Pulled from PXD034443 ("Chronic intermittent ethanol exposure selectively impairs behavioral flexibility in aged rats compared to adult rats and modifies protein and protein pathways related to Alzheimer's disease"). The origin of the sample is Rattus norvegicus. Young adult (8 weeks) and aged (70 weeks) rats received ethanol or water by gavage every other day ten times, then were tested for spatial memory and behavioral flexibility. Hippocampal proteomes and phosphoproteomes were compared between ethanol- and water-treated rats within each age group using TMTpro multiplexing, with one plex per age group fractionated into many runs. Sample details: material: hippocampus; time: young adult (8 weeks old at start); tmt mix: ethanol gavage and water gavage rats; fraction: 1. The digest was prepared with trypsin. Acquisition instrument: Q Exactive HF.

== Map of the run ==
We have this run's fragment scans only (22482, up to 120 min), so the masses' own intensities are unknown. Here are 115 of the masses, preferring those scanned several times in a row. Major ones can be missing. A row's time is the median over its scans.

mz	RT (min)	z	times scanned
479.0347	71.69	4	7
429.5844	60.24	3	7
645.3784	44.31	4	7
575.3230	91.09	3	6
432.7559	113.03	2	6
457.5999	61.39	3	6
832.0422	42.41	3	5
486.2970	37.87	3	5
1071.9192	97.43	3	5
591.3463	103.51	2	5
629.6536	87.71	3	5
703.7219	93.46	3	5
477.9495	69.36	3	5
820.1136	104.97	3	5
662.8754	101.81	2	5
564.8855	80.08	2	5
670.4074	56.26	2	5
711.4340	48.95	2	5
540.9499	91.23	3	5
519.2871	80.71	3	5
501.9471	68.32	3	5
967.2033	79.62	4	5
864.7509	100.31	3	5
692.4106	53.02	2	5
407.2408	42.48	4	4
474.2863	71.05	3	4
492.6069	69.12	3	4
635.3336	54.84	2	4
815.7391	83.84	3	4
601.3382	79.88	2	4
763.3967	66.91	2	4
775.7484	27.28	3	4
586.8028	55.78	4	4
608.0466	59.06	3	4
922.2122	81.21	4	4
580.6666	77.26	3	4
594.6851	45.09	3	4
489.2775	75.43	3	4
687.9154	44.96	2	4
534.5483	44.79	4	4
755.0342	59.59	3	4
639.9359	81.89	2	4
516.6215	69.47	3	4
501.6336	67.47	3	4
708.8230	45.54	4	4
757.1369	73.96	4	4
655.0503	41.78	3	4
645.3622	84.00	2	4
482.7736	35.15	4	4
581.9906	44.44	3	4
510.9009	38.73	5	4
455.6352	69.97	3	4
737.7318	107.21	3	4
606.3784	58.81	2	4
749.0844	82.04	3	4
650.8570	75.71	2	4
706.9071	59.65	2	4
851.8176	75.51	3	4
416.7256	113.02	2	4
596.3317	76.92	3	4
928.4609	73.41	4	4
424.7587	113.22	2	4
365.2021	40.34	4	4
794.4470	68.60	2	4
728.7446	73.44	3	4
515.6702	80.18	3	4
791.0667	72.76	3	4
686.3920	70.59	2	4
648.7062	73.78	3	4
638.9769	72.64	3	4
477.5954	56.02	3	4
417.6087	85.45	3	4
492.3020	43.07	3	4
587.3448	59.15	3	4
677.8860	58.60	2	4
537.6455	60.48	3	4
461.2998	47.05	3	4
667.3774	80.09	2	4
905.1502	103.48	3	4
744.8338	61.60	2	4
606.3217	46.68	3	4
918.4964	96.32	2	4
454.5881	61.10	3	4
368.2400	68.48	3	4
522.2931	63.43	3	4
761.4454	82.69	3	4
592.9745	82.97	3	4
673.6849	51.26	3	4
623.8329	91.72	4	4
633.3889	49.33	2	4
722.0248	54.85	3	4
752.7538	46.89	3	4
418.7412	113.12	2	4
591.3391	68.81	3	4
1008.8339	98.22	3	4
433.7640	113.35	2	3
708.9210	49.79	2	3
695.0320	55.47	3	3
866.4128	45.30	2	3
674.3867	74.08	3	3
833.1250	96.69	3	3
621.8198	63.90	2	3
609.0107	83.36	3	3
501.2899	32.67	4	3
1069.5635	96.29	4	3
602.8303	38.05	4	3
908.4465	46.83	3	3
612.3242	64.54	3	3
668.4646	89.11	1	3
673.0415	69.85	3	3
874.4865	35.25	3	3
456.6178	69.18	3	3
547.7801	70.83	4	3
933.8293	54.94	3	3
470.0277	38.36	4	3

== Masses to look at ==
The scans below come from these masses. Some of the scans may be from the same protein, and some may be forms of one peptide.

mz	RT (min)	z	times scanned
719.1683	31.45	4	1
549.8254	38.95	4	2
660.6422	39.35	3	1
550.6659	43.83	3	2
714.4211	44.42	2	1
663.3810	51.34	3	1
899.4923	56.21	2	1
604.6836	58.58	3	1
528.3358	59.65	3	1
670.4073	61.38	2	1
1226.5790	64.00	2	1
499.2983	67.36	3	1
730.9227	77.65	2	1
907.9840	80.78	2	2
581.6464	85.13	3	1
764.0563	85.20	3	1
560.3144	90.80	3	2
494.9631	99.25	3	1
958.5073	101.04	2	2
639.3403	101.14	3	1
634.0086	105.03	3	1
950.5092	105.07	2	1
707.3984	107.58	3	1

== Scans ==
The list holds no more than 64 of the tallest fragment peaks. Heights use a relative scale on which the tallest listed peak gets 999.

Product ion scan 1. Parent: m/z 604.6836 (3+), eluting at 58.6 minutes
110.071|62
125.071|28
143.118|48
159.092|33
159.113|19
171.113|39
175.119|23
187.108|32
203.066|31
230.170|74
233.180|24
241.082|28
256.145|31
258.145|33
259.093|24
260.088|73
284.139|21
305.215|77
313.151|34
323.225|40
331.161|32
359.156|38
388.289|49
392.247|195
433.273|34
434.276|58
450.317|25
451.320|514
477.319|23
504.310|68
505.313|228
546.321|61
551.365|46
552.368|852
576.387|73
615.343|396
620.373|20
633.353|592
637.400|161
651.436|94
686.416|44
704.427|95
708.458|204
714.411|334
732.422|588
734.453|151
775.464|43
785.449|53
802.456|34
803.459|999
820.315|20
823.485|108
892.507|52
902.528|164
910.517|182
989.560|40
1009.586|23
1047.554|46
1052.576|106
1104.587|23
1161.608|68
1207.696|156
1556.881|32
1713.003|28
Sequence: [TMTpro]-SPGSVAVSN[Deamidated]GVTK[TMTpro] (0.99)
Fragment ions: 451.320 -> y(1) +K[TMTpro] | 552.368 -> y(2) +T | 651.436 -> y(3) +V | 708.458 -> y(4) +G | 823.485 -> y(5) +N[Deamidated] | 910.517 -> y(6) +S | 1009.586 -> y(7) +V | 392.247 -> b(1) +[TMTpro]-S | 546.321 -> b(3) +PG | 633.353 -> b(4) +S | 732.422 -> b(5) +V | 803.459 -> b(6) +A | 902.528 -> b(7) +V | 989.560 -> b(8) +S | 1104.587 -> b(9) +N[Deamidated] | 1161.608 -> b(10) +G | 892.507 -> y(6)-H2O | 615.343 -> b(4)-H2O | 714.411 -> b(5)-H2O | 785.449 -> b(6)-H2O | 704.427 -> a(5) | 775.464 -> a(6) | 143.118 -> VA-CO internal | 159.113 -> SV-CO internal | 171.113 -> VA internal | 187.108 -> SV internal | 203.066 -> SN[Deamidated] internal | 258.145 -> SVA internal | 260.088 -> SN[Deamidated]G internal | 359.156 -> VSN[Deamidated]G internal | 305.215 -> tag ion

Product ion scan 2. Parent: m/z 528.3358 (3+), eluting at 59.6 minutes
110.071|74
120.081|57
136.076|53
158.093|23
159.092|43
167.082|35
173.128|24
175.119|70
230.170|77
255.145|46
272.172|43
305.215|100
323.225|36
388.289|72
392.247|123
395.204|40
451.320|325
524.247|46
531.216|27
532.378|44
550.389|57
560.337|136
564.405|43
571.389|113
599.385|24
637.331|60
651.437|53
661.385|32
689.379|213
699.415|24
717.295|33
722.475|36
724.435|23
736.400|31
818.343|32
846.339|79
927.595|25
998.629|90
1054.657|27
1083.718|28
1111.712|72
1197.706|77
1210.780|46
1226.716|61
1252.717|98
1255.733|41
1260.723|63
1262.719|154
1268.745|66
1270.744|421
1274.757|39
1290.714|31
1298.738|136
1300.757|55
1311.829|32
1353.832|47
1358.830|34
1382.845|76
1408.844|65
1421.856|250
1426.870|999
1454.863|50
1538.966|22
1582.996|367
Sequence: [TMTpro]-FK[TMTpro]NIVTPR (0.90)
Fragment ions: 175.119 -> y(1) +R | 272.172 -> y(2) +P | 699.415 -> y(6) | 998.629 -> b(3) +[TMTpro]-FK[TMTpro]N | 1111.712 -> b(4) +I | 1210.780 -> b(5) +V | 1311.829 -> b(6) +T | 158.093 -> y(1)-NH3 | 255.145 -> y(2)-NH3 | 1083.718 -> a(4) | 1582.996 -> parent | 120.081 -> F immonium | 305.215 -> tag ion

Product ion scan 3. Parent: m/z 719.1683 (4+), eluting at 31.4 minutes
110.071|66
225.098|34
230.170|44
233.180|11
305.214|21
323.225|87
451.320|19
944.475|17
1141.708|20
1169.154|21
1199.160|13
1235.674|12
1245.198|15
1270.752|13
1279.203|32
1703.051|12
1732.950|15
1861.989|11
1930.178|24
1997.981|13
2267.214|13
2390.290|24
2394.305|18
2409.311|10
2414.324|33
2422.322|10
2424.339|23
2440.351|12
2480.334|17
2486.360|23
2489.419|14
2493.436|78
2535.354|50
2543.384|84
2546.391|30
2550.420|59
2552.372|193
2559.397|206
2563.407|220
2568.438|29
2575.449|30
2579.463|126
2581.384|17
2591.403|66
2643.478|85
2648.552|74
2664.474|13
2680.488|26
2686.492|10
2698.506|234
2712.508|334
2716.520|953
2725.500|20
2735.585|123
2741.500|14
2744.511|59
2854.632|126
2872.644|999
Sequence: [TMTpro]-HSGASAEVQK[TMTpro]EEEK[TMTpro]K[TMTpro] (0.90)
Fragment ions: 451.320 -> y(1) +K[TMTpro] | 1141.708 -> y(4) +EEK[TMTpro] | 1270.752 -> y(5) +E | 1703.051 -> y(6) +K[TMTpro] | 1930.178 -> y(8) +VQ | 944.475 -> b(7) | 1732.950 -> b(11) | 1861.989 -> b(12) +E | 110.071 -> H immonium | 305.214 -> tag ion

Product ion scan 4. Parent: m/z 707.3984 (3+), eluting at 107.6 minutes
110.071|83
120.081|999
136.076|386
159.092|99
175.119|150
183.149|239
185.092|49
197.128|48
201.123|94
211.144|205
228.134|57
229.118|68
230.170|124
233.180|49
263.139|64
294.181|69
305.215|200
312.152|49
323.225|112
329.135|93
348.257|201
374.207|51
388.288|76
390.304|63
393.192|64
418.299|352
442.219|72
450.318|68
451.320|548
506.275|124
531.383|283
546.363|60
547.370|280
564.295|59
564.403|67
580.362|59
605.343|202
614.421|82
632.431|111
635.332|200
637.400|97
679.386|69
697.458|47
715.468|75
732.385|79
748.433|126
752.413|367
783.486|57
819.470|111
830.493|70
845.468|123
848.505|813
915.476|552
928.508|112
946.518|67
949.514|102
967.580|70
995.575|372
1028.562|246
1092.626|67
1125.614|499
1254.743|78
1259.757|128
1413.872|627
Sequence: [TMTpro]-IITTDFPLYFVIMSR (0.99)
Fragment ions: 175.119 -> y(1) +R | 393.192 -> y(3) +MS | 506.275 -> y(4) +I | 605.343 -> y(5) +V | 752.413 -> y(6) +F | 915.476 -> y(7) +Y | 1028.562 -> y(8) +L | 1125.614 -> y(9) +P | 418.299 -> b(1) +[TMTpro]-I | 531.383 -> b(2) +I | 632.431 -> b(3) +T | 848.505 -> b(5) +TD | 995.575 -> b(6) +F | 1092.626 -> b(7) +P | 614.421 -> b(3)-H2O | 715.468 -> b(4)-H2O | 830.493 -> b(5)-H2O | 390.304 -> a(1) | 967.580 -> a(6) | 183.149 -> PL-CO internal | 211.144 -> PL internal | 374.207 -> PLY internal | 120.081 -> F immonium | 136.076 -> Y immonium | 305.215 -> tag ion

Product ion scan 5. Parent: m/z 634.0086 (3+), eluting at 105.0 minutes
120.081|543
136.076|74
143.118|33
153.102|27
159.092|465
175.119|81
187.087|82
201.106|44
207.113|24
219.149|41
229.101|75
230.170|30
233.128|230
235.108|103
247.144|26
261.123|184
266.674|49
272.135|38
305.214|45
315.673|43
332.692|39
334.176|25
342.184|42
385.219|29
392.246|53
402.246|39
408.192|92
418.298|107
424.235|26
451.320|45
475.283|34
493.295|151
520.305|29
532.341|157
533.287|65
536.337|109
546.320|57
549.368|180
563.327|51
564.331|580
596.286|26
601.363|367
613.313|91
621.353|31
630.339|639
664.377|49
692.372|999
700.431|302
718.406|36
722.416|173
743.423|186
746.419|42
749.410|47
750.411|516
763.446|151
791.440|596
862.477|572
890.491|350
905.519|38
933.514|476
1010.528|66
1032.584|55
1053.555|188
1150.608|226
Sequence: [TMTpro]-STAWPYFLPMLNR (0.99)
Fragment ions: 175.119 -> y(1) +R | 402.246 -> y(3) +LN | 533.287 -> y(4) +M | 630.339 -> y(5) +P | 315.673 -> y(5) 2+ | 743.423 -> y(6) +L | 890.491 -> y(7) +F | 1053.555 -> y(8) +Y | 1150.608 -> y(9) +P | 392.246 -> b(1) +[TMTpro]-S | 493.295 -> b(2) +T | 564.331 -> b(3) +A | 750.411 -> b(4) +W | 1010.528 -> b(6) +PY | 272.135 -> y(2)-NH3 | 385.219 -> y(3)-NH3 | 613.313 -> y(5)-NH3 | 475.283 -> b(2)-H2O | 546.320 -> b(3)-H2O | 536.337 -> a(3) | 722.416 -> a(4) | 201.106 -> PM-CO internal | 229.101 -> PM internal | 233.128 -> PY-CO internal | 261.123 -> PY internal | 342.184 -> LPM internal | 408.192 -> PYF internal | 120.081 -> F immonium | 136.076 -> Y immonium | 159.092 -> W immonium | 305.214 -> tag ion

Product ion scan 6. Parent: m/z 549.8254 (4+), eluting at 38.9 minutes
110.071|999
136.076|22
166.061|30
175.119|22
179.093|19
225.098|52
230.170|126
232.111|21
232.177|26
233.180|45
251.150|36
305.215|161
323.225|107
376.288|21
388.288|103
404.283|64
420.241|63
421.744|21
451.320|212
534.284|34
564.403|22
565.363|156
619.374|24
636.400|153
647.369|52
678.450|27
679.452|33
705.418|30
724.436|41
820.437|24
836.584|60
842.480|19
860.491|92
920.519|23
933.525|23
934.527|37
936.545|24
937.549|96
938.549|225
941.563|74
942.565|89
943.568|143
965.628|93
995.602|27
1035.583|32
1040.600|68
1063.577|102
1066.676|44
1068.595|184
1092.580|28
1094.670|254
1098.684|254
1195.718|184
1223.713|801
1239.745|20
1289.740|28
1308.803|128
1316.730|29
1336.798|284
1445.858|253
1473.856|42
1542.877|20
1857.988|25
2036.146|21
Sequence: [TMTpro]-VK[TMTpro]EEEIHSANK[TMTpro] (0.99)
Fragment ions: 451.320 -> y(1) +K[TMTpro] | 565.363 -> y(2) +N | 636.400 -> y(3) +A | 860.491 -> y(5) +HS | 404.283 -> b(1) +[TMTpro]-V | 836.584 -> b(2) +K[TMTpro] | 965.628 -> b(3) +E | 1094.670 -> b(4) +E | 1223.713 -> b(5) +E | 1336.798 -> b(6) +I | 1473.856 -> b(7) +H | 619.374 -> y(3)-NH3 | 705.418 -> y(4)-H2O | 842.480 -> y(5)-H2O | 421.744 -> y(5)-H2O 2+ | 1542.877 -> b(8)-H2O | 376.288 -> a(1) | 1066.676 -> a(4) | 1195.718 -> a(5) | 1308.803 -> a(6) | 1445.858 -> a(7) | 225.098 -> HS internal | 251.150 -> IH internal | 820.437 -> K[TMTpro]EEE internal | 110.071 -> H immonium | 305.215 -> tag ion

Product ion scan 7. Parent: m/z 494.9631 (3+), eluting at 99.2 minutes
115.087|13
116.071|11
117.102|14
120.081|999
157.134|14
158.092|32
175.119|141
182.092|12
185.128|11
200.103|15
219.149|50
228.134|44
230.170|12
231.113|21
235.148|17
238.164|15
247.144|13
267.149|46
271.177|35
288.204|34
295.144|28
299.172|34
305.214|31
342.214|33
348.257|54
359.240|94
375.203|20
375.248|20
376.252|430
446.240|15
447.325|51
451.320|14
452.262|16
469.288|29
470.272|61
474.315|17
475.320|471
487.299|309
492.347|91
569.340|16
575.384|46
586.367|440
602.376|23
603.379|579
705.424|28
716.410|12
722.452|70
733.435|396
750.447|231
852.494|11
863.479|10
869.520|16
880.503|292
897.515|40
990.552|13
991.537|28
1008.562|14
Sequence: [TMTpro]-AVQFFVQALR (0.99)
Fragment ions: 175.119 -> y(1) +R | 288.204 -> y(2) +L | 359.240 -> y(3) +A | 487.299 -> y(4) +Q | 586.367 -> y(5) +V | 733.435 -> y(6) +F | 880.503 -> y(7) +F | 1008.562 -> y(8) +Q | 376.252 -> b(1) +[TMTpro]-A | 475.320 -> b(2) +V | 603.379 -> b(3) +Q | 750.447 -> b(4) +F | 897.515 -> b(5) +F | 158.092 -> y(1)-NH3 | 271.177 -> y(2)-NH3 | 342.214 -> y(3)-NH3 | 469.288 -> y(4)-H2O | 470.272 -> y(4)-NH3 | 569.340 -> y(5)-NH3 | 716.410 -> y(6)-NH3 | 863.479 -> y(7)-NH3 | 991.537 -> y(8)-NH3 | 348.257 -> a(1) | 447.325 -> a(2) | 575.384 -> a(3) | 722.452 -> a(4) | 869.520 -> a(5) | 157.134 -> AL-CO internal | 185.128 -> AL internal | 200.103 -> QA internal | 219.149 -> FV-CO internal | 228.134 -> VQ internal | 247.144 -> FV internal | 267.149 -> FF-CO internal | 295.144 -> FF internal | 299.172 -> VQA internal | 375.203 -> VQF internal | 446.240 -> FVQA internal | 120.081 -> F immonium | 305.214 -> tag ion

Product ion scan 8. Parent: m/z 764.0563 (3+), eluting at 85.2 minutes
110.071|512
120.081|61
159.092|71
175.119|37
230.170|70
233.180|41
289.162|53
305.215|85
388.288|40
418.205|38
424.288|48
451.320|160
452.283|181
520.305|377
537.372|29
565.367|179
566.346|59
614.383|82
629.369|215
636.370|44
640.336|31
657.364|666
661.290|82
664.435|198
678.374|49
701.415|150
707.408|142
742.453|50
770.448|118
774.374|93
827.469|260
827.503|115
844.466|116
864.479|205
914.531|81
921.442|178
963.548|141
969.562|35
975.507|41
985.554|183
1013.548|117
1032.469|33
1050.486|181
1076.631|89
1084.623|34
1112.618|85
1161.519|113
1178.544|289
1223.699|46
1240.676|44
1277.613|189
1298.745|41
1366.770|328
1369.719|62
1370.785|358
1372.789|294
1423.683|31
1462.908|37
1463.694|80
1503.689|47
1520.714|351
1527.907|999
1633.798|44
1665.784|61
Sequence: [TMTpro]-TNHIGWVQEFLNEENR (0.99)
Fragment ions: 175.119 -> y(1) +R | 289.162 -> y(2) +N | 418.205 -> y(3) +E | 661.290 -> y(5) +NE | 774.374 -> y(6) +L | 921.442 -> y(7) +F | 1050.486 -> y(8) +E | 1178.544 -> y(9) +Q | 1277.613 -> y(10) +V | 1463.694 -> y(11) +W | 1520.714 -> y(12) +G | 1633.798 -> y(13) +I | 520.305 -> b(2) +[TMTpro]-TN | 657.364 -> b(3) +H | 770.448 -> b(4) +I | 827.469 -> b(5) +G | 1013.548 -> b(6) +W | 1112.618 -> b(7) +V | 1240.676 -> b(8) +Q | 1369.719 -> b(9) +E | 1032.469 -> y(8)-H2O | 1161.519 -> y(9)-NH3 | 1503.689 -> y(12)-NH3 | 640.336 -> b(3)-NH3 | 629.369 -> a(3) | 742.453 -> a(4) | 985.554 -> a(6) | 1084.623 -> a(7) | 110.071 -> H immonium | 120.081 -> F immonium | 159.092 -> W immonium | 305.215 -> tag ion

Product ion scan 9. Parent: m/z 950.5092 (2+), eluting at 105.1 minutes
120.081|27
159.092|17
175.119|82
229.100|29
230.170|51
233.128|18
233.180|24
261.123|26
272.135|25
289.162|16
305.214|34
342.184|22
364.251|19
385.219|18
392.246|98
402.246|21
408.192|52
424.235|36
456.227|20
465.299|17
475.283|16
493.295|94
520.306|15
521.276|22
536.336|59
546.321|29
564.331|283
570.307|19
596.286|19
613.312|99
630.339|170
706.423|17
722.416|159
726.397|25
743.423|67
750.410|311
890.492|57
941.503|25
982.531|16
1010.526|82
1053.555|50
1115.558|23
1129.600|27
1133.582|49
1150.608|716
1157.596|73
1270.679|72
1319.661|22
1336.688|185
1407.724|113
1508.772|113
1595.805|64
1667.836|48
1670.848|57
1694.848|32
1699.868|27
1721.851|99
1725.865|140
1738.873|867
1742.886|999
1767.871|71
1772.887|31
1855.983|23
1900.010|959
The same neutral mass as scan 5, at another charge and at about the same time. Recurring here: that scan's b(6), y(1), y(3), y(5), y(6), y(7), y(8) and y(9).
Sequence: [TMTpro]-STAWPYFLPMLNR (0.99)
Fragment ions: 175.119 -> y(1) +R | 289.162 -> y(2) +N | 402.246 -> y(3) +L | 630.339 -> y(5) +PM | 743.423 -> y(6) +L | 890.492 -> y(7) +F | 1053.555 -> y(8) +Y | 1150.608 -> y(9) +P | 1336.688 -> y(10) +W | 1407.724 -> y(11) +A | 1508.772 -> y(12) +T | 392.246 -> b(1) +[TMTpro]-S | 493.295 -> b(2) +T | 564.331 -> b(3) +A | 750.410 -> b(4) +W | 1010.526 -> b(6) +PY | 1157.596 -> b(7) +F | 1270.679 -> b(8) +L | 272.135 -> y(2)-NH3 | 385.219 -> y(3)-NH3 | 613.312 -> y(5)-NH3 | 726.397 -> y(6)-NH3 | 1133.582 -> y(9)-NH3 | 1319.661 -> y(10)-NH3 | 475.283 -> b(2)-H2O | 546.321 -> b(3)-H2O | 364.251 -> a(1) | 465.299 -> a(2) | 536.336 -> a(3) | 722.416 -> a(4) | 982.531 -> a(6) | 1129.600 -> a(7) | 941.503 -> parent-H2O 2+ | 1900.010 -> parent | 229.100 -> PM internal | 233.128 -> PY-CO internal | 261.123 -> PY internal | 342.184 -> LPM internal | 408.192 -> PYF internal | 456.227 -> TAWP internal | 521.276 -> PYFL internal | 120.081 -> F immonium | 159.092 -> W immonium | 305.214 -> tag ion

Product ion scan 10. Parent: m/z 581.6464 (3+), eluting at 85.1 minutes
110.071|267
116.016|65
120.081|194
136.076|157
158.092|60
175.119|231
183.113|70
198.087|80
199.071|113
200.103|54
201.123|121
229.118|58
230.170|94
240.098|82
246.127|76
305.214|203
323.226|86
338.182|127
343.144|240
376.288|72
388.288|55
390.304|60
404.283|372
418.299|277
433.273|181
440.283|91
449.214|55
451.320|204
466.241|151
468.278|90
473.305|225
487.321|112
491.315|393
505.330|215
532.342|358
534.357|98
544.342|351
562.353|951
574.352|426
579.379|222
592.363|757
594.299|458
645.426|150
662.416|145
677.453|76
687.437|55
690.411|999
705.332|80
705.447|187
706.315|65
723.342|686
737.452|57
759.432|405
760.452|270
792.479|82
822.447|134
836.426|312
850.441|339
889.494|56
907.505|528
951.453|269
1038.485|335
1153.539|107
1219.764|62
Sequence: [TMTpro]-LSSLSDLEQQYR (0.99)
Fragment ions: 175.119 -> y(1) +R | 338.182 -> y(2) +Y | 466.241 -> y(3) +Q | 594.299 -> y(4) +Q | 723.342 -> y(5) +E | 836.426 -> y(6) +L | 951.453 -> y(7) +D | 1038.485 -> y(8) +S | 418.299 -> b(1) +[TMTpro]-L | 505.330 -> b(2) +S | 592.363 -> b(3) +S | 705.447 -> b(4) +L | 792.479 -> b(5) +S | 907.505 -> b(6) +D | 158.092 -> y(1)-NH3 | 449.214 -> y(3)-NH3 | 705.332 -> y(5)-H2O | 706.315 -> y(5)-NH3 | 487.321 -> b(2)-H2O | 574.352 -> b(3)-H2O | 687.437 -> b(4)-H2O | 889.494 -> b(6)-H2O | 390.304 -> a(1) | 677.453 -> a(4) | 183.113 -> SL-H2O internal | 201.123 -> SL internal | 229.118 -> DL internal | 136.076 -> Y immonium | 305.214 -> tag ion

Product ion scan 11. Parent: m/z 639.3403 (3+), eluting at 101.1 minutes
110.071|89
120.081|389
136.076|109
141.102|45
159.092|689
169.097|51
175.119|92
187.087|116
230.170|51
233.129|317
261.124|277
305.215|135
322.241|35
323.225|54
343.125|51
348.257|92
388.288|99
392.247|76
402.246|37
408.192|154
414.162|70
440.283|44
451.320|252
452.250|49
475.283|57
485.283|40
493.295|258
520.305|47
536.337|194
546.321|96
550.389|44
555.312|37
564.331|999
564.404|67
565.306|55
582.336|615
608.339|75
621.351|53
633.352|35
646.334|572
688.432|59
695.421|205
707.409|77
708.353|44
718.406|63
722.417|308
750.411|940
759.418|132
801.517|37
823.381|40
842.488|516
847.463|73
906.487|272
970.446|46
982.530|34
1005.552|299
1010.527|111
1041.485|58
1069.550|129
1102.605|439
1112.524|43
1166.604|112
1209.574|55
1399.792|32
Against scan 5, the neutral mass is about 16.00 Da heavier. Shared peaks include scan 5's b(1), b(2), b(3), b(4), b(6), y(1) and y(3). Shifted by that mass: that scan's y(5) to 646.334, y(6) to 759.418, y(7) to 906.487, y(8) to 1069.550, y(9) to 1166.604.
Sequence: [TMTpro]-STAWPYFLPM[Oxidation]LNR (0.99)
Fragment ions: 175.119 -> y(1) +R | 402.246 -> y(3) +LN | 646.334 -> y(5) +PM[Oxidation] | 759.418 -> y(6) +L | 906.487 -> y(7) +F | 1069.550 -> y(8) +Y | 1166.604 -> y(9) +P | 392.247 -> b(1) +[TMTpro]-S | 493.295 -> b(2) +T | 564.331 -> b(3) +A | 750.411 -> b(4) +W | 847.463 -> b(5) +P | 1010.527 -> b(6) +Y | 485.283 -> y(4)-CH4SO | 582.336 -> y(5)-CH4SO | 695.421 -> y(6)-CH4SO | 842.488 -> y(7)-CH4SO | 1005.552 -> y(8)-CH4SO | 1102.605 -> y(9)-CH4SO | 475.283 -> b(2)-H2O | 546.321 -> b(3)-H2O | 536.337 -> a(3) | 722.417 -> a(4) | 982.530 -> a(6) | 233.129 -> PY-CO internal | 261.124 -> PY internal | 408.192 -> PYF internal | 120.081 -> F immonium | 136.076 -> Y immonium | 159.092 -> W immonium | 305.215 -> tag ion

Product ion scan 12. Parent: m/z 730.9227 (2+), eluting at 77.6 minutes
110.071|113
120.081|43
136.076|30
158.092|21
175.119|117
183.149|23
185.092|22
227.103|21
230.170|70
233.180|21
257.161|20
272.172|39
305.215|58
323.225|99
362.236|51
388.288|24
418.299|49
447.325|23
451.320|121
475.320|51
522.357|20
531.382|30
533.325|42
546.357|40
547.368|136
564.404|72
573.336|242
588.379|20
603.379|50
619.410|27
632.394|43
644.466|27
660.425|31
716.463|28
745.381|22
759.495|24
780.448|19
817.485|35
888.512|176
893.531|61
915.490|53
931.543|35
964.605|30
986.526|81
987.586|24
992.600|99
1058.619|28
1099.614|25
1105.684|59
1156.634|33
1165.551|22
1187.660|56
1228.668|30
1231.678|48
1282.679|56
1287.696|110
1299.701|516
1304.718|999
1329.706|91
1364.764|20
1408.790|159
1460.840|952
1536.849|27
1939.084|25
Sequence: [TMTpro]-GIAGLGDVAEVR (0.99)
Fragment ions: 175.119 -> y(1) +R | 573.336 -> y(5) | 745.381 -> y(7) +GD | 915.490 -> y(9) +GL | 986.526 -> y(10) +A | 1099.614 -> y(11) +I | 362.236 -> b(1) +[TMTpro]-G | 475.320 -> b(2) +I | 546.357 -> b(3) +A | 603.379 -> b(4) +G | 716.463 -> b(5) +L | 888.512 -> b(7) +GD | 987.586 -> b(8) +V | 1058.619 -> b(9) +A | 1187.660 -> b(10) +E | 158.092 -> y(1)-NH3 | 257.161 -> y(2)-NH3 | 447.325 -> a(2) | 1460.840 -> parent | 305.215 -> tag ion

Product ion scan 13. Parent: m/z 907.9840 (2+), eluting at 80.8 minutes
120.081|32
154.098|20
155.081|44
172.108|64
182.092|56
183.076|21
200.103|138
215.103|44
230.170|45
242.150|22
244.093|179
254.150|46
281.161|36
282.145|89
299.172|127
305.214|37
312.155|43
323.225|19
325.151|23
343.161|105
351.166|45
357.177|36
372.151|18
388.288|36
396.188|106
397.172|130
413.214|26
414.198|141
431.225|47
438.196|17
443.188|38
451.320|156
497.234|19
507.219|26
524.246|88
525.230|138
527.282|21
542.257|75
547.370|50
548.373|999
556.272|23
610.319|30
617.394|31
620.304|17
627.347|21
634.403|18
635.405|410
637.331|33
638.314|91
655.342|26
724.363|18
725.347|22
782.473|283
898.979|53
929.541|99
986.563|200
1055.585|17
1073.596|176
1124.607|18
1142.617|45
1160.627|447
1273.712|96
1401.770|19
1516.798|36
Sequence: QAVDQISSGFFSPK[TMTpro] (0.99)
Fragment ions: 451.320 -> y(1) +K[TMTpro] | 548.373 -> y(2) +P | 635.405 -> y(3) +S | 782.473 -> y(4) +F | 929.541 -> y(5) +F | 986.563 -> y(6) +G | 1073.596 -> y(7) +S | 1160.627 -> y(8) +S | 1273.712 -> y(9) +I | 1401.770 -> y(10) +Q | 1516.798 -> y(11) +D | 200.103 -> b(2) +QA | 299.172 -> b(3) +V | 414.198 -> b(4) +D | 542.257 -> b(5) +Q | 655.342 -> b(6) +I | 617.394 -> y(3)-H2O | 1055.585 -> y(7)-H2O | 1142.617 -> y(8)-H2O | 182.092 -> b(2)-H2O | 183.076 -> b(2)-NH3 | 281.161 -> b(3)-H2O | 282.145 -> b(3)-NH3 | 396.188 -> b(4)-H2O | 397.172 -> b(4)-NH3 | 524.246 -> b(5)-H2O | 525.230 -> b(5)-NH3 | 637.331 -> b(6)-H2O | 638.314 -> b(6)-NH3 | 724.363 -> b(7)-H2O | 725.347 -> b(7)-NH3 | 172.108 -> a(2) | 627.347 -> a(6) | 898.979 -> parent-H2O 2+ | 215.103 -> VD internal | 242.150 -> QI internal | 244.093 -> DQ internal | 343.161 -> VDQ internal | 357.177 -> DQI internal | 120.081 -> F immonium | 305.214 -> tag ion

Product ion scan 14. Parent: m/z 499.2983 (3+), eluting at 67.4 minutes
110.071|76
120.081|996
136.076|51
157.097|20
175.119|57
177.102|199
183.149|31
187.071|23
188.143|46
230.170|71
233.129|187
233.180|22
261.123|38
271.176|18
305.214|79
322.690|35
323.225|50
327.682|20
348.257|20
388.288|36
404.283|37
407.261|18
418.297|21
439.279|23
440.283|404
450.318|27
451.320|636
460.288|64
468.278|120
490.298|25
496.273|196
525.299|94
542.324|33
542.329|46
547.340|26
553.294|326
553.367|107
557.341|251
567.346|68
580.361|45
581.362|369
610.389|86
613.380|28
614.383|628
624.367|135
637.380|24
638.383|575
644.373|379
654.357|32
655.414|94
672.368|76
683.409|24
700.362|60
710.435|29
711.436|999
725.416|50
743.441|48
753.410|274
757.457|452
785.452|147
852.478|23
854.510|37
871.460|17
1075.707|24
Sequence: [TMTpro]-LYGFPYK[TMTpro] (0.99)
Fragment ions: 451.320 -> y(1) +K[TMTpro] | 614.383 -> y(2) +Y | 711.436 -> y(3) +P | 418.297 -> b(1) +[TMTpro]-L | 581.362 -> b(2) +Y | 638.383 -> b(3) +G | 785.452 -> b(4) +F | 553.367 -> a(2) | 610.389 -> a(3) | 757.457 -> a(4) | 233.129 -> PY-CO internal | 261.123 -> PY internal | 120.081 -> F immonium | 136.076 -> Y immonium | 305.214 -> tag ion

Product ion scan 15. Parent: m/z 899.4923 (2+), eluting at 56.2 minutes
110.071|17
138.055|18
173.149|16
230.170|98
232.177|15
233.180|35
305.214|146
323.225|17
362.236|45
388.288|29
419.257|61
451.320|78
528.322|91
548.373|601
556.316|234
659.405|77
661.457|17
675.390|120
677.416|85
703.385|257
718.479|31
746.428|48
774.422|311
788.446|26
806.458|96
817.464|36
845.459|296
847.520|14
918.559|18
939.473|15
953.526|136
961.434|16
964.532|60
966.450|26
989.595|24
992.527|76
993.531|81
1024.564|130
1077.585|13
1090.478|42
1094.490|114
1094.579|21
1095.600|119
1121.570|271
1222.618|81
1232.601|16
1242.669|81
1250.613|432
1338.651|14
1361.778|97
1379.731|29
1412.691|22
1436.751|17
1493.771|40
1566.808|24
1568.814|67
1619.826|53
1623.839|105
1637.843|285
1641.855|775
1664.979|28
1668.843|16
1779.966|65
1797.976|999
Sequence: [TMTpro]-GGHFAAFEEPK[TMTpro] (0.99)
Fragment ions: 451.320 -> y(1) +K[TMTpro] | 548.373 -> y(2) +P | 677.416 -> y(3) +E | 806.458 -> y(4) +E | 953.526 -> y(5) +F | 1024.564 -> y(6) +A | 1095.600 -> y(7) +A | 1242.669 -> y(8) +F | 1379.731 -> y(9) +H | 1436.751 -> y(10) +G | 362.236 -> b(1) +[TMTpro]-G | 419.257 -> b(2) +G | 556.316 -> b(3) +H | 703.385 -> b(4) +F | 774.422 -> b(5) +A | 845.459 -> b(6) +A | 992.527 -> b(7) +F | 1121.570 -> b(8) +E | 1250.613 -> b(9) +E | 659.405 -> y(3)-H2O | 788.446 -> y(4)-H2O | 1077.585 -> y(7)-H2O | 1232.601 -> b(9)-H2O | 528.322 -> a(3) | 675.390 -> a(4) | 746.428 -> a(5) | 817.464 -> a(6) | 964.532 -> a(7) | 1222.618 -> a(9) | 1797.976 -> parent | 110.071 -> H immonium | 305.214 -> tag ion | 993.531 -> b(7) iso1

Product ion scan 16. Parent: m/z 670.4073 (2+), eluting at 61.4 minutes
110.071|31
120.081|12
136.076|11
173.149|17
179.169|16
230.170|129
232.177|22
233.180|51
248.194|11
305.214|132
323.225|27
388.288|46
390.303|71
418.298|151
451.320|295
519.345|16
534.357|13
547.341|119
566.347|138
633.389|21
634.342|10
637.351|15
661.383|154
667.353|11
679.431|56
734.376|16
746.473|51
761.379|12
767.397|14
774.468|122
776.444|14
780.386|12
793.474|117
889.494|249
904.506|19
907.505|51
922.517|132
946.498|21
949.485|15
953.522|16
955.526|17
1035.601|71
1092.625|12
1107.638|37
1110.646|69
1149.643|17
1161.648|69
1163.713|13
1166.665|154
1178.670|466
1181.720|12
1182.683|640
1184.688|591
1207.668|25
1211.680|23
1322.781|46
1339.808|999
Sequence: [TMTpro]-LEGGLDK[TMTpro] (0.98)
Fragment ions: 451.320 -> y(1) +K[TMTpro] | 566.347 -> y(2) +D | 679.431 -> y(3) +L | 793.474 -> y(5) +GG | 922.517 -> y(6) +E | 418.298 -> b(1) +[TMTpro]-L | 547.341 -> b(2) +E | 661.383 -> b(4) +GG | 774.468 -> b(5) +L | 889.494 -> b(6) +D | 776.444 -> y(5)-NH3 | 904.506 -> y(6)-H2O | 390.303 -> a(1) | 519.345 -> a(2) | 633.389 -> a(4) | 746.473 -> a(5) | 1339.808 -> parent | 305.214 -> tag ion

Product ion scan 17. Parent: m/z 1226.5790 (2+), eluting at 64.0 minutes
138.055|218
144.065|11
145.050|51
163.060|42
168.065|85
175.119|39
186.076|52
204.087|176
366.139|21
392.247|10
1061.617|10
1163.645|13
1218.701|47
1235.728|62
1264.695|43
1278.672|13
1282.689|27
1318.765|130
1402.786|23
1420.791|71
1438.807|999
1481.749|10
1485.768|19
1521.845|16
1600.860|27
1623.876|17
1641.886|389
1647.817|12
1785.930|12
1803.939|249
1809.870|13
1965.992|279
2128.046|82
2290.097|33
Sequence: [TMTpro]-SIN[Glycan:HexNAc2Hex5]LTLDR (0.90)
Fragment ions: 175.119 -> y(1) +R | 392.247 -> b(1) +[TMTpro]-S | 1061.617 -> b(7) | 138.055 -> oxonium HexNAc fragment | 144.065 -> oxonium HexNAc fragment | 168.065 -> oxonium HexNAc-2H2O | 186.076 -> oxonium HexNAc-H2O | 204.087 -> oxonium HexNAc | 366.139 -> oxonium HexHexNAc | 1235.728 -> Y0 | 1438.807 -> Y1 | 1641.886 -> Y2 | 1803.939 -> Y3 | 1965.992 -> Y4 | 2128.046 -> Y5

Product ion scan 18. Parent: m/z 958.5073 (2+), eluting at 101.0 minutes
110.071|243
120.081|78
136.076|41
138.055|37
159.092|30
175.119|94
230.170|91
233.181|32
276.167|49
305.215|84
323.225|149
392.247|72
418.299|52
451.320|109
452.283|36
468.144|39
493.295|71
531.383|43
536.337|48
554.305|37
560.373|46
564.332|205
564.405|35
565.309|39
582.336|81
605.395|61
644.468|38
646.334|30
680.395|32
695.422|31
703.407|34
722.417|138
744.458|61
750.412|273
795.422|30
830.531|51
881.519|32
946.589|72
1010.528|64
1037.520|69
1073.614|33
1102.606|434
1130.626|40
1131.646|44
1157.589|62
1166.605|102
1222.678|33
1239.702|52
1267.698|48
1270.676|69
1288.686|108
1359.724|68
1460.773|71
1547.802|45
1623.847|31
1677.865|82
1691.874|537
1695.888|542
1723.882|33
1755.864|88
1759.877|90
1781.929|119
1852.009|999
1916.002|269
Same neutral mass as scan 11, at another charge and at about the same time. The peaks in common include scan 11's b(1), b(2), b(3), b(4), b(6), y(1), y(5) and y(9).
Sequence: [TMTpro]-STAWPYFLPM[Oxidation]LNR (0.99)
Fragment ions: 175.119 -> y(1) +R | 646.334 -> y(5) | 1166.605 -> y(9) | 392.247 -> b(1) +[TMTpro]-S | 493.295 -> b(2) +T | 564.332 -> b(3) +A | 750.412 -> b(4) +W | 1010.528 -> b(6) +PY | 1157.589 -> b(7) +F | 1270.676 -> b(8) +L | 582.336 -> y(5)-CH4SO | 695.422 -> y(6)-CH4SO | 1102.606 -> y(9)-CH4SO | 1288.686 -> y(10)-CH4SO | 1359.724 -> y(11)-CH4SO | 1460.773 -> y(12)-CH4SO | 1723.882 -> b(12)-H2O | 536.337 -> a(3) | 722.417 -> a(4) | 1916.002 -> parent | 120.081 -> F immonium | 136.076 -> Y immonium | 159.092 -> W immonium | 305.215 -> tag ion

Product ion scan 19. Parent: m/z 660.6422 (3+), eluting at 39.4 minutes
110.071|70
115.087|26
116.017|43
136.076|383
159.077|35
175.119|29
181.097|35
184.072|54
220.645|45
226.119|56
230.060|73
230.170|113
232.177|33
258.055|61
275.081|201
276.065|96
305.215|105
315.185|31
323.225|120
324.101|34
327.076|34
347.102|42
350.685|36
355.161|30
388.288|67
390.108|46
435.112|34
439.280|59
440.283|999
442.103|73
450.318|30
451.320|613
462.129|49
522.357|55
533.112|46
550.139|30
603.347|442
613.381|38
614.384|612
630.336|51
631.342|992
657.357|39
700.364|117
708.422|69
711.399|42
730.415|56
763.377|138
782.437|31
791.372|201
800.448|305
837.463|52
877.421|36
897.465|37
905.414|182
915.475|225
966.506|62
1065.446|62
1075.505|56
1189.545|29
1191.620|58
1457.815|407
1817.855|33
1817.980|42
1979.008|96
Sequence: [TMTpro]-YYC[Carbamidomethyl]NC[Carbamidomethyl]DADYK[TMTpro] (0.99)
Fragment ions: 451.320 -> y(1) +K[TMTpro] | 614.384 -> y(2) +Y | 800.448 -> y(4) +AD | 915.475 -> y(5) +D | 1075.505 -> y(6) +C[Carbamidomethyl] | 1189.545 -> y(7) +N | 631.342 -> b(2) +[TMTpro]-YY | 791.372 -> b(3) +C[Carbamidomethyl] | 905.414 -> b(4) +N | 1065.446 -> b(5) +C[Carbamidomethyl] | 711.399 -> y(3)-H2O | 782.437 -> y(4)-H2O | 897.465 -> y(5)-H2O | 440.283 -> a(1) | 603.347 -> a(2) | 763.377 -> a(3) | 877.421 -> a(4) | 275.081 -> C[Carbamidomethyl]N internal | 276.065 -> C[Carbamidomethyl]D internal | 324.101 -> YC[Carbamidomethyl] internal | 347.102 -> C[Carbamidomethyl]DA internal | 390.108 -> NC[Carbamidomethyl]D internal | 435.112 -> C[Carbamidomethyl]NC[Carbamidomethyl] internal | 462.129 -> C[Carbamidomethyl]DAD internal | 550.139 -> C[Carbamidomethyl]NC[Carbamidomethyl]D internal | 136.076 -> Y immonium | 305.215 -> tag ion

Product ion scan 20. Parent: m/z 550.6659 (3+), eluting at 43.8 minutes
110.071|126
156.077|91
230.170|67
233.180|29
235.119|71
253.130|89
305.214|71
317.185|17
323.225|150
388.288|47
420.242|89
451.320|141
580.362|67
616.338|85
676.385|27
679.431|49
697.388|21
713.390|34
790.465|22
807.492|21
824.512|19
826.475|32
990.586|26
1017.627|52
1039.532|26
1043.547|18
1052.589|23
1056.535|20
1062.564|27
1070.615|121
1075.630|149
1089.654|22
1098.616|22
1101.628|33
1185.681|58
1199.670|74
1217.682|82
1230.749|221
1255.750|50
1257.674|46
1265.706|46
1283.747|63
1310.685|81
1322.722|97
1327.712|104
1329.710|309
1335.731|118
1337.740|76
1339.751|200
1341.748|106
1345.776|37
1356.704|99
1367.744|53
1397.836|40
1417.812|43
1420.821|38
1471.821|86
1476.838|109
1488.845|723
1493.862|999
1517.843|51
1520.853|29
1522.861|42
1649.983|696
Sequence: [TMTpro]-DGRPLQVEK[TMTpro] (0.99)
Fragment ions: 451.320 -> y(1) +K[TMTpro] | 580.362 -> y(2) +E | 679.431 -> y(3) +V | 807.492 -> y(4) +Q | 1017.627 -> y(6) +PL | 1230.749 -> y(8) +GR | 420.242 -> b(1) +[TMTpro]-D | 317.185 -> b(3) 2+ +GR | 1199.670 -> b(8) | 790.465 -> y(4)-NH3 | 616.338 -> b(3)-NH3 | 713.390 -> b(4)-NH3 | 826.475 -> b(5)-NH3 | 1649.983 -> parent | 305.214 -> tag ion

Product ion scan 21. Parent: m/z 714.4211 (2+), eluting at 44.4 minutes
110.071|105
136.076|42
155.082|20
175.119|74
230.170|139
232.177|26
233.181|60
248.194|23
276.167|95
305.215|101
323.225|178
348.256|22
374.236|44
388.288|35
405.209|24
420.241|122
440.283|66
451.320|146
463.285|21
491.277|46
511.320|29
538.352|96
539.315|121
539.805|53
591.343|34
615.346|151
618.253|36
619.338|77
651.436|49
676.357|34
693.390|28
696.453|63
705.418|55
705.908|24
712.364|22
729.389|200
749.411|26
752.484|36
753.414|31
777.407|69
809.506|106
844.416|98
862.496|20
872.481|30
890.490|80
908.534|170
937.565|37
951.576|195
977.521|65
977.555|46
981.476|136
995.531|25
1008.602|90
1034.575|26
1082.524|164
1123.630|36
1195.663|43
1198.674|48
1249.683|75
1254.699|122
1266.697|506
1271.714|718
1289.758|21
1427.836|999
Sequence: [TMTpro]-DAQGTLSK[TMTpro] (0.99)
Fragment ions: 451.320 -> y(1) +K[TMTpro] | 538.352 -> y(2) +S | 651.436 -> y(3) +L | 752.484 -> y(4) +T | 809.506 -> y(5) +G | 937.565 -> y(6) +Q | 1008.602 -> y(7) +A | 420.241 -> b(1) +[TMTpro]-D | 491.277 -> b(2) +A | 619.338 -> b(3) +Q | 676.357 -> b(4) +G | 777.407 -> b(5) +T | 890.490 -> b(6) +L | 977.521 -> b(7) +S | 872.481 -> b(6)-H2O | 463.285 -> a(2) | 591.343 -> a(3) | 749.411 -> a(5) | 862.496 -> a(6) | 705.418 -> parent-H2O 2+ | 705.908 -> parent-NH3 2+ | 1427.836 -> parent | 305.215 -> tag ion

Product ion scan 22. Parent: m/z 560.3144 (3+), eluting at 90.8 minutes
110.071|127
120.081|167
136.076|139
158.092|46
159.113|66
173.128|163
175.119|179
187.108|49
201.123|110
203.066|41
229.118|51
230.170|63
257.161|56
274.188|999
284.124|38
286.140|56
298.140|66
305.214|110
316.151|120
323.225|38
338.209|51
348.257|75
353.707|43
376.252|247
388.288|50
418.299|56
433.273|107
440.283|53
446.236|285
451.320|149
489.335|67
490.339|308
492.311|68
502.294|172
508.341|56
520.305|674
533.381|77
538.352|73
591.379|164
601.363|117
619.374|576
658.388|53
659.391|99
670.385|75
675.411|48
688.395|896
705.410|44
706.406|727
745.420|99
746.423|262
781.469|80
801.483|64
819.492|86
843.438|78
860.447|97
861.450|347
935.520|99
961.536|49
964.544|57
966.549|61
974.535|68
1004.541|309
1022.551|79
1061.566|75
Sequence: [TMTpro]-AGSVSLDSVLGDVR (0.99)
Fragment ions: 175.119 -> y(1) +R | 274.188 -> y(2) +V | 446.236 -> y(4) +GD | 658.388 -> y(6) +VL | 745.420 -> y(7) +S | 860.447 -> y(8) +D | 376.252 -> b(1) +[TMTpro]-A | 433.273 -> b(2) +G | 520.305 -> b(3) +S | 619.374 -> b(4) +V | 706.406 -> b(5) +S | 819.492 -> b(6) +L | 158.092 -> y(1)-NH3 | 257.161 -> y(2)-NH3 | 502.294 -> b(3)-H2O | 601.363 -> b(4)-H2O | 688.395 -> b(5)-H2O | 801.483 -> b(6)-H2O | 348.257 -> a(1) | 492.311 -> a(3) | 591.379 -> a(4) | 159.113 -> SV-CO internal | 173.128 -> SL-CO internal | 187.108 -> SV internal | 201.123 -> SL internal | 203.066 -> DS internal | 229.118 -> LD internal | 286.140 -> LGD internal | 298.140 -> SLD-H2O internal | 316.151 -> SLD internal | 305.214 -> tag ion

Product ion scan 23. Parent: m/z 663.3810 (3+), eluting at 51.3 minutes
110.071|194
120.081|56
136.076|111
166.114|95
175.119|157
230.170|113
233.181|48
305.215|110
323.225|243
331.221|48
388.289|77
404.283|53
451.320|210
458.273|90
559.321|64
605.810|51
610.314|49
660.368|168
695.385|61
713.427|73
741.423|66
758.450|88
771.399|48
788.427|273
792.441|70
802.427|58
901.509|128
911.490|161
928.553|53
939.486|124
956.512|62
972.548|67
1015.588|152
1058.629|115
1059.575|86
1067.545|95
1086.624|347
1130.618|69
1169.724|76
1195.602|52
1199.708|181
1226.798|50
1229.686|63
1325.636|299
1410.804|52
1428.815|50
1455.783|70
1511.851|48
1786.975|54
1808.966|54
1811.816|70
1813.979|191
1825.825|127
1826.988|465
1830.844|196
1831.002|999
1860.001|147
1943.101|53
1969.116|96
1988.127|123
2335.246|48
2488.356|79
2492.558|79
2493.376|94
Sequence: [TMTpro]-RAPEVASAIQTTPVSR via the M+1 peak (0.99)
Fragment ions: 175.119 -> y(1) +R | 458.273 -> y(4) +PVS | 559.321 -> y(5) +T | 660.368 -> y(6) +T | 788.427 -> y(7) +Q | 901.509 -> y(8) +I | 972.548 -> y(9) +A | 1059.575 -> y(10) +S | 1130.618 -> y(11) +A | 1229.686 -> y(12) +V | 1455.783 -> y(14) +PE | 758.450 -> b(4) | 928.553 -> b(6) +VA | 1015.588 -> b(7) +S | 1086.624 -> b(8) +A | 1199.708 -> b(9) +I | 1428.815 -> b(11) +QT | 771.399 -> y(7)-NH3 | 741.423 -> b(4)-NH3 | 1410.804 -> b(11)-H2O | 1511.851 -> b(12)-H2O | 1058.629 -> a(8) | 305.215 -> tag ion

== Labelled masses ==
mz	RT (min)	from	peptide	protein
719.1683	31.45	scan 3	[TMTpro]-HSGASAEVQK[TMTpro]EEEK[TMTpro]K[TMTpro]	Dnajc7
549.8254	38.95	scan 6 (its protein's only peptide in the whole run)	[TMTpro]-VK[TMTpro]EEEIHSANK[TMTpro]	Arhgef10l (rests on one peptide)
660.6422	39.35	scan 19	[TMTpro]-YYC[Carbamidomethyl]NC[Carbamidomethyl]DADYK[TMTpro]	Cntnap2
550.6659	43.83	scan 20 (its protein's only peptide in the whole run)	[TMTpro]-DGRPLQVEK[TMTpro]	Igsf9b (rests on one peptide)
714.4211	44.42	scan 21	[TMTpro]-DAQGTLSK[TMTpro]	Mbp
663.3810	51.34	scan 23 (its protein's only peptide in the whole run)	[TMTpro]-RAPEVASAIQTTPVSR via the M+1 peak	Il16 (rests on one peptide)
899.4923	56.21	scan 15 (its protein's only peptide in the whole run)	[TMTpro]-GGHFAAFEEPK[TMTpro]	Ephx1 (rests on one peptide)
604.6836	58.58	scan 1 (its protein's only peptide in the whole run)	[TMTpro]-SPGSVAVSN[Deamidated]GVTK[TMTpro]	Sec23ip (rests on one peptide)
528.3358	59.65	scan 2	[TMTpro]-FK[TMTpro]NIVTPR	Mbp
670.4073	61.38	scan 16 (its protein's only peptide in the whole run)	[TMTpro]-LEGGLDK[TMTpro]	Dnah10 (rests on one peptide)
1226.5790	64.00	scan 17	[TMTpro]-SIN[Glycan:HexNAc2Hex5]LTLDR	Cntnap2
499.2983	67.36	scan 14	[TMTpro]-LYGFPYK[TMTpro]	Dync1li1
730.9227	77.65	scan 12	[TMTpro]-GIAGLGDVAEVR	Pygb
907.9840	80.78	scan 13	QAVDQISSGFFSPK[TMTpro]	Pygb
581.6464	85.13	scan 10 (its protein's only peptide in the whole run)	[TMTpro]-LSSLSDLEQQYR	Erbb4 (rests on one peptide)
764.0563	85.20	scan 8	[TMTpro]-TNHIGWVQEFLNEENR	Fmnl1
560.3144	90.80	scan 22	[TMTpro]-AGSVSLDSVLGDVR	Fmnl1
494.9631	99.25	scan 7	[TMTpro]-AVQFFVQALR	Dnajc7
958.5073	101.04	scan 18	[TMTpro]-STAWPYFLPM[Oxidation]LNR	Atp6v1h
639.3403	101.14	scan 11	[TMTpro]-STAWPYFLPM[Oxidation]LNR	Atp6v1h
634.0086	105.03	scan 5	[TMTpro]-STAWPYFLPMLNR	Atp6v1h
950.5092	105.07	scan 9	[TMTpro]-STAWPYFLPMLNR	Atp6v1h
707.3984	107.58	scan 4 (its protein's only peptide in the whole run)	[TMTpro]-IITTDFPLYFVIMSR	Ank1 (rests on one peptide)

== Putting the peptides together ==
- Scans 2 and 21: 2 peptides of Myelin basic protein (Mbp, P02688). These scans cover residues 114-121 and 170-177 of its 195 residues.
- Scans 3 and 7: 2 peptides of DnaJ homolog subfamily C member 7 (Dnajc7, A0A0G2K435). These scans cover residues 314-323 and 498-512 of its 579 residues.
- Scans 8 and 22: 2 peptides of Formin-like 1 (Fmnl1, A0A8I5ZYX6). These scans cover residues 130-145 and 909-922 of its 1097 residues.
- Scans 12 and 13: 2 peptides of Glycogen phosphorylase, brain form (Pygb, P53534). These scans cover residues 18-29 and 741-754 of its 838 residues.
- Scans 17 and 19: 2 peptides of Contactin associated protein 2 (Cntnap2, A0A8I6GH02). These scans cover residues 287-294 and 741-750 of its 1332 residues.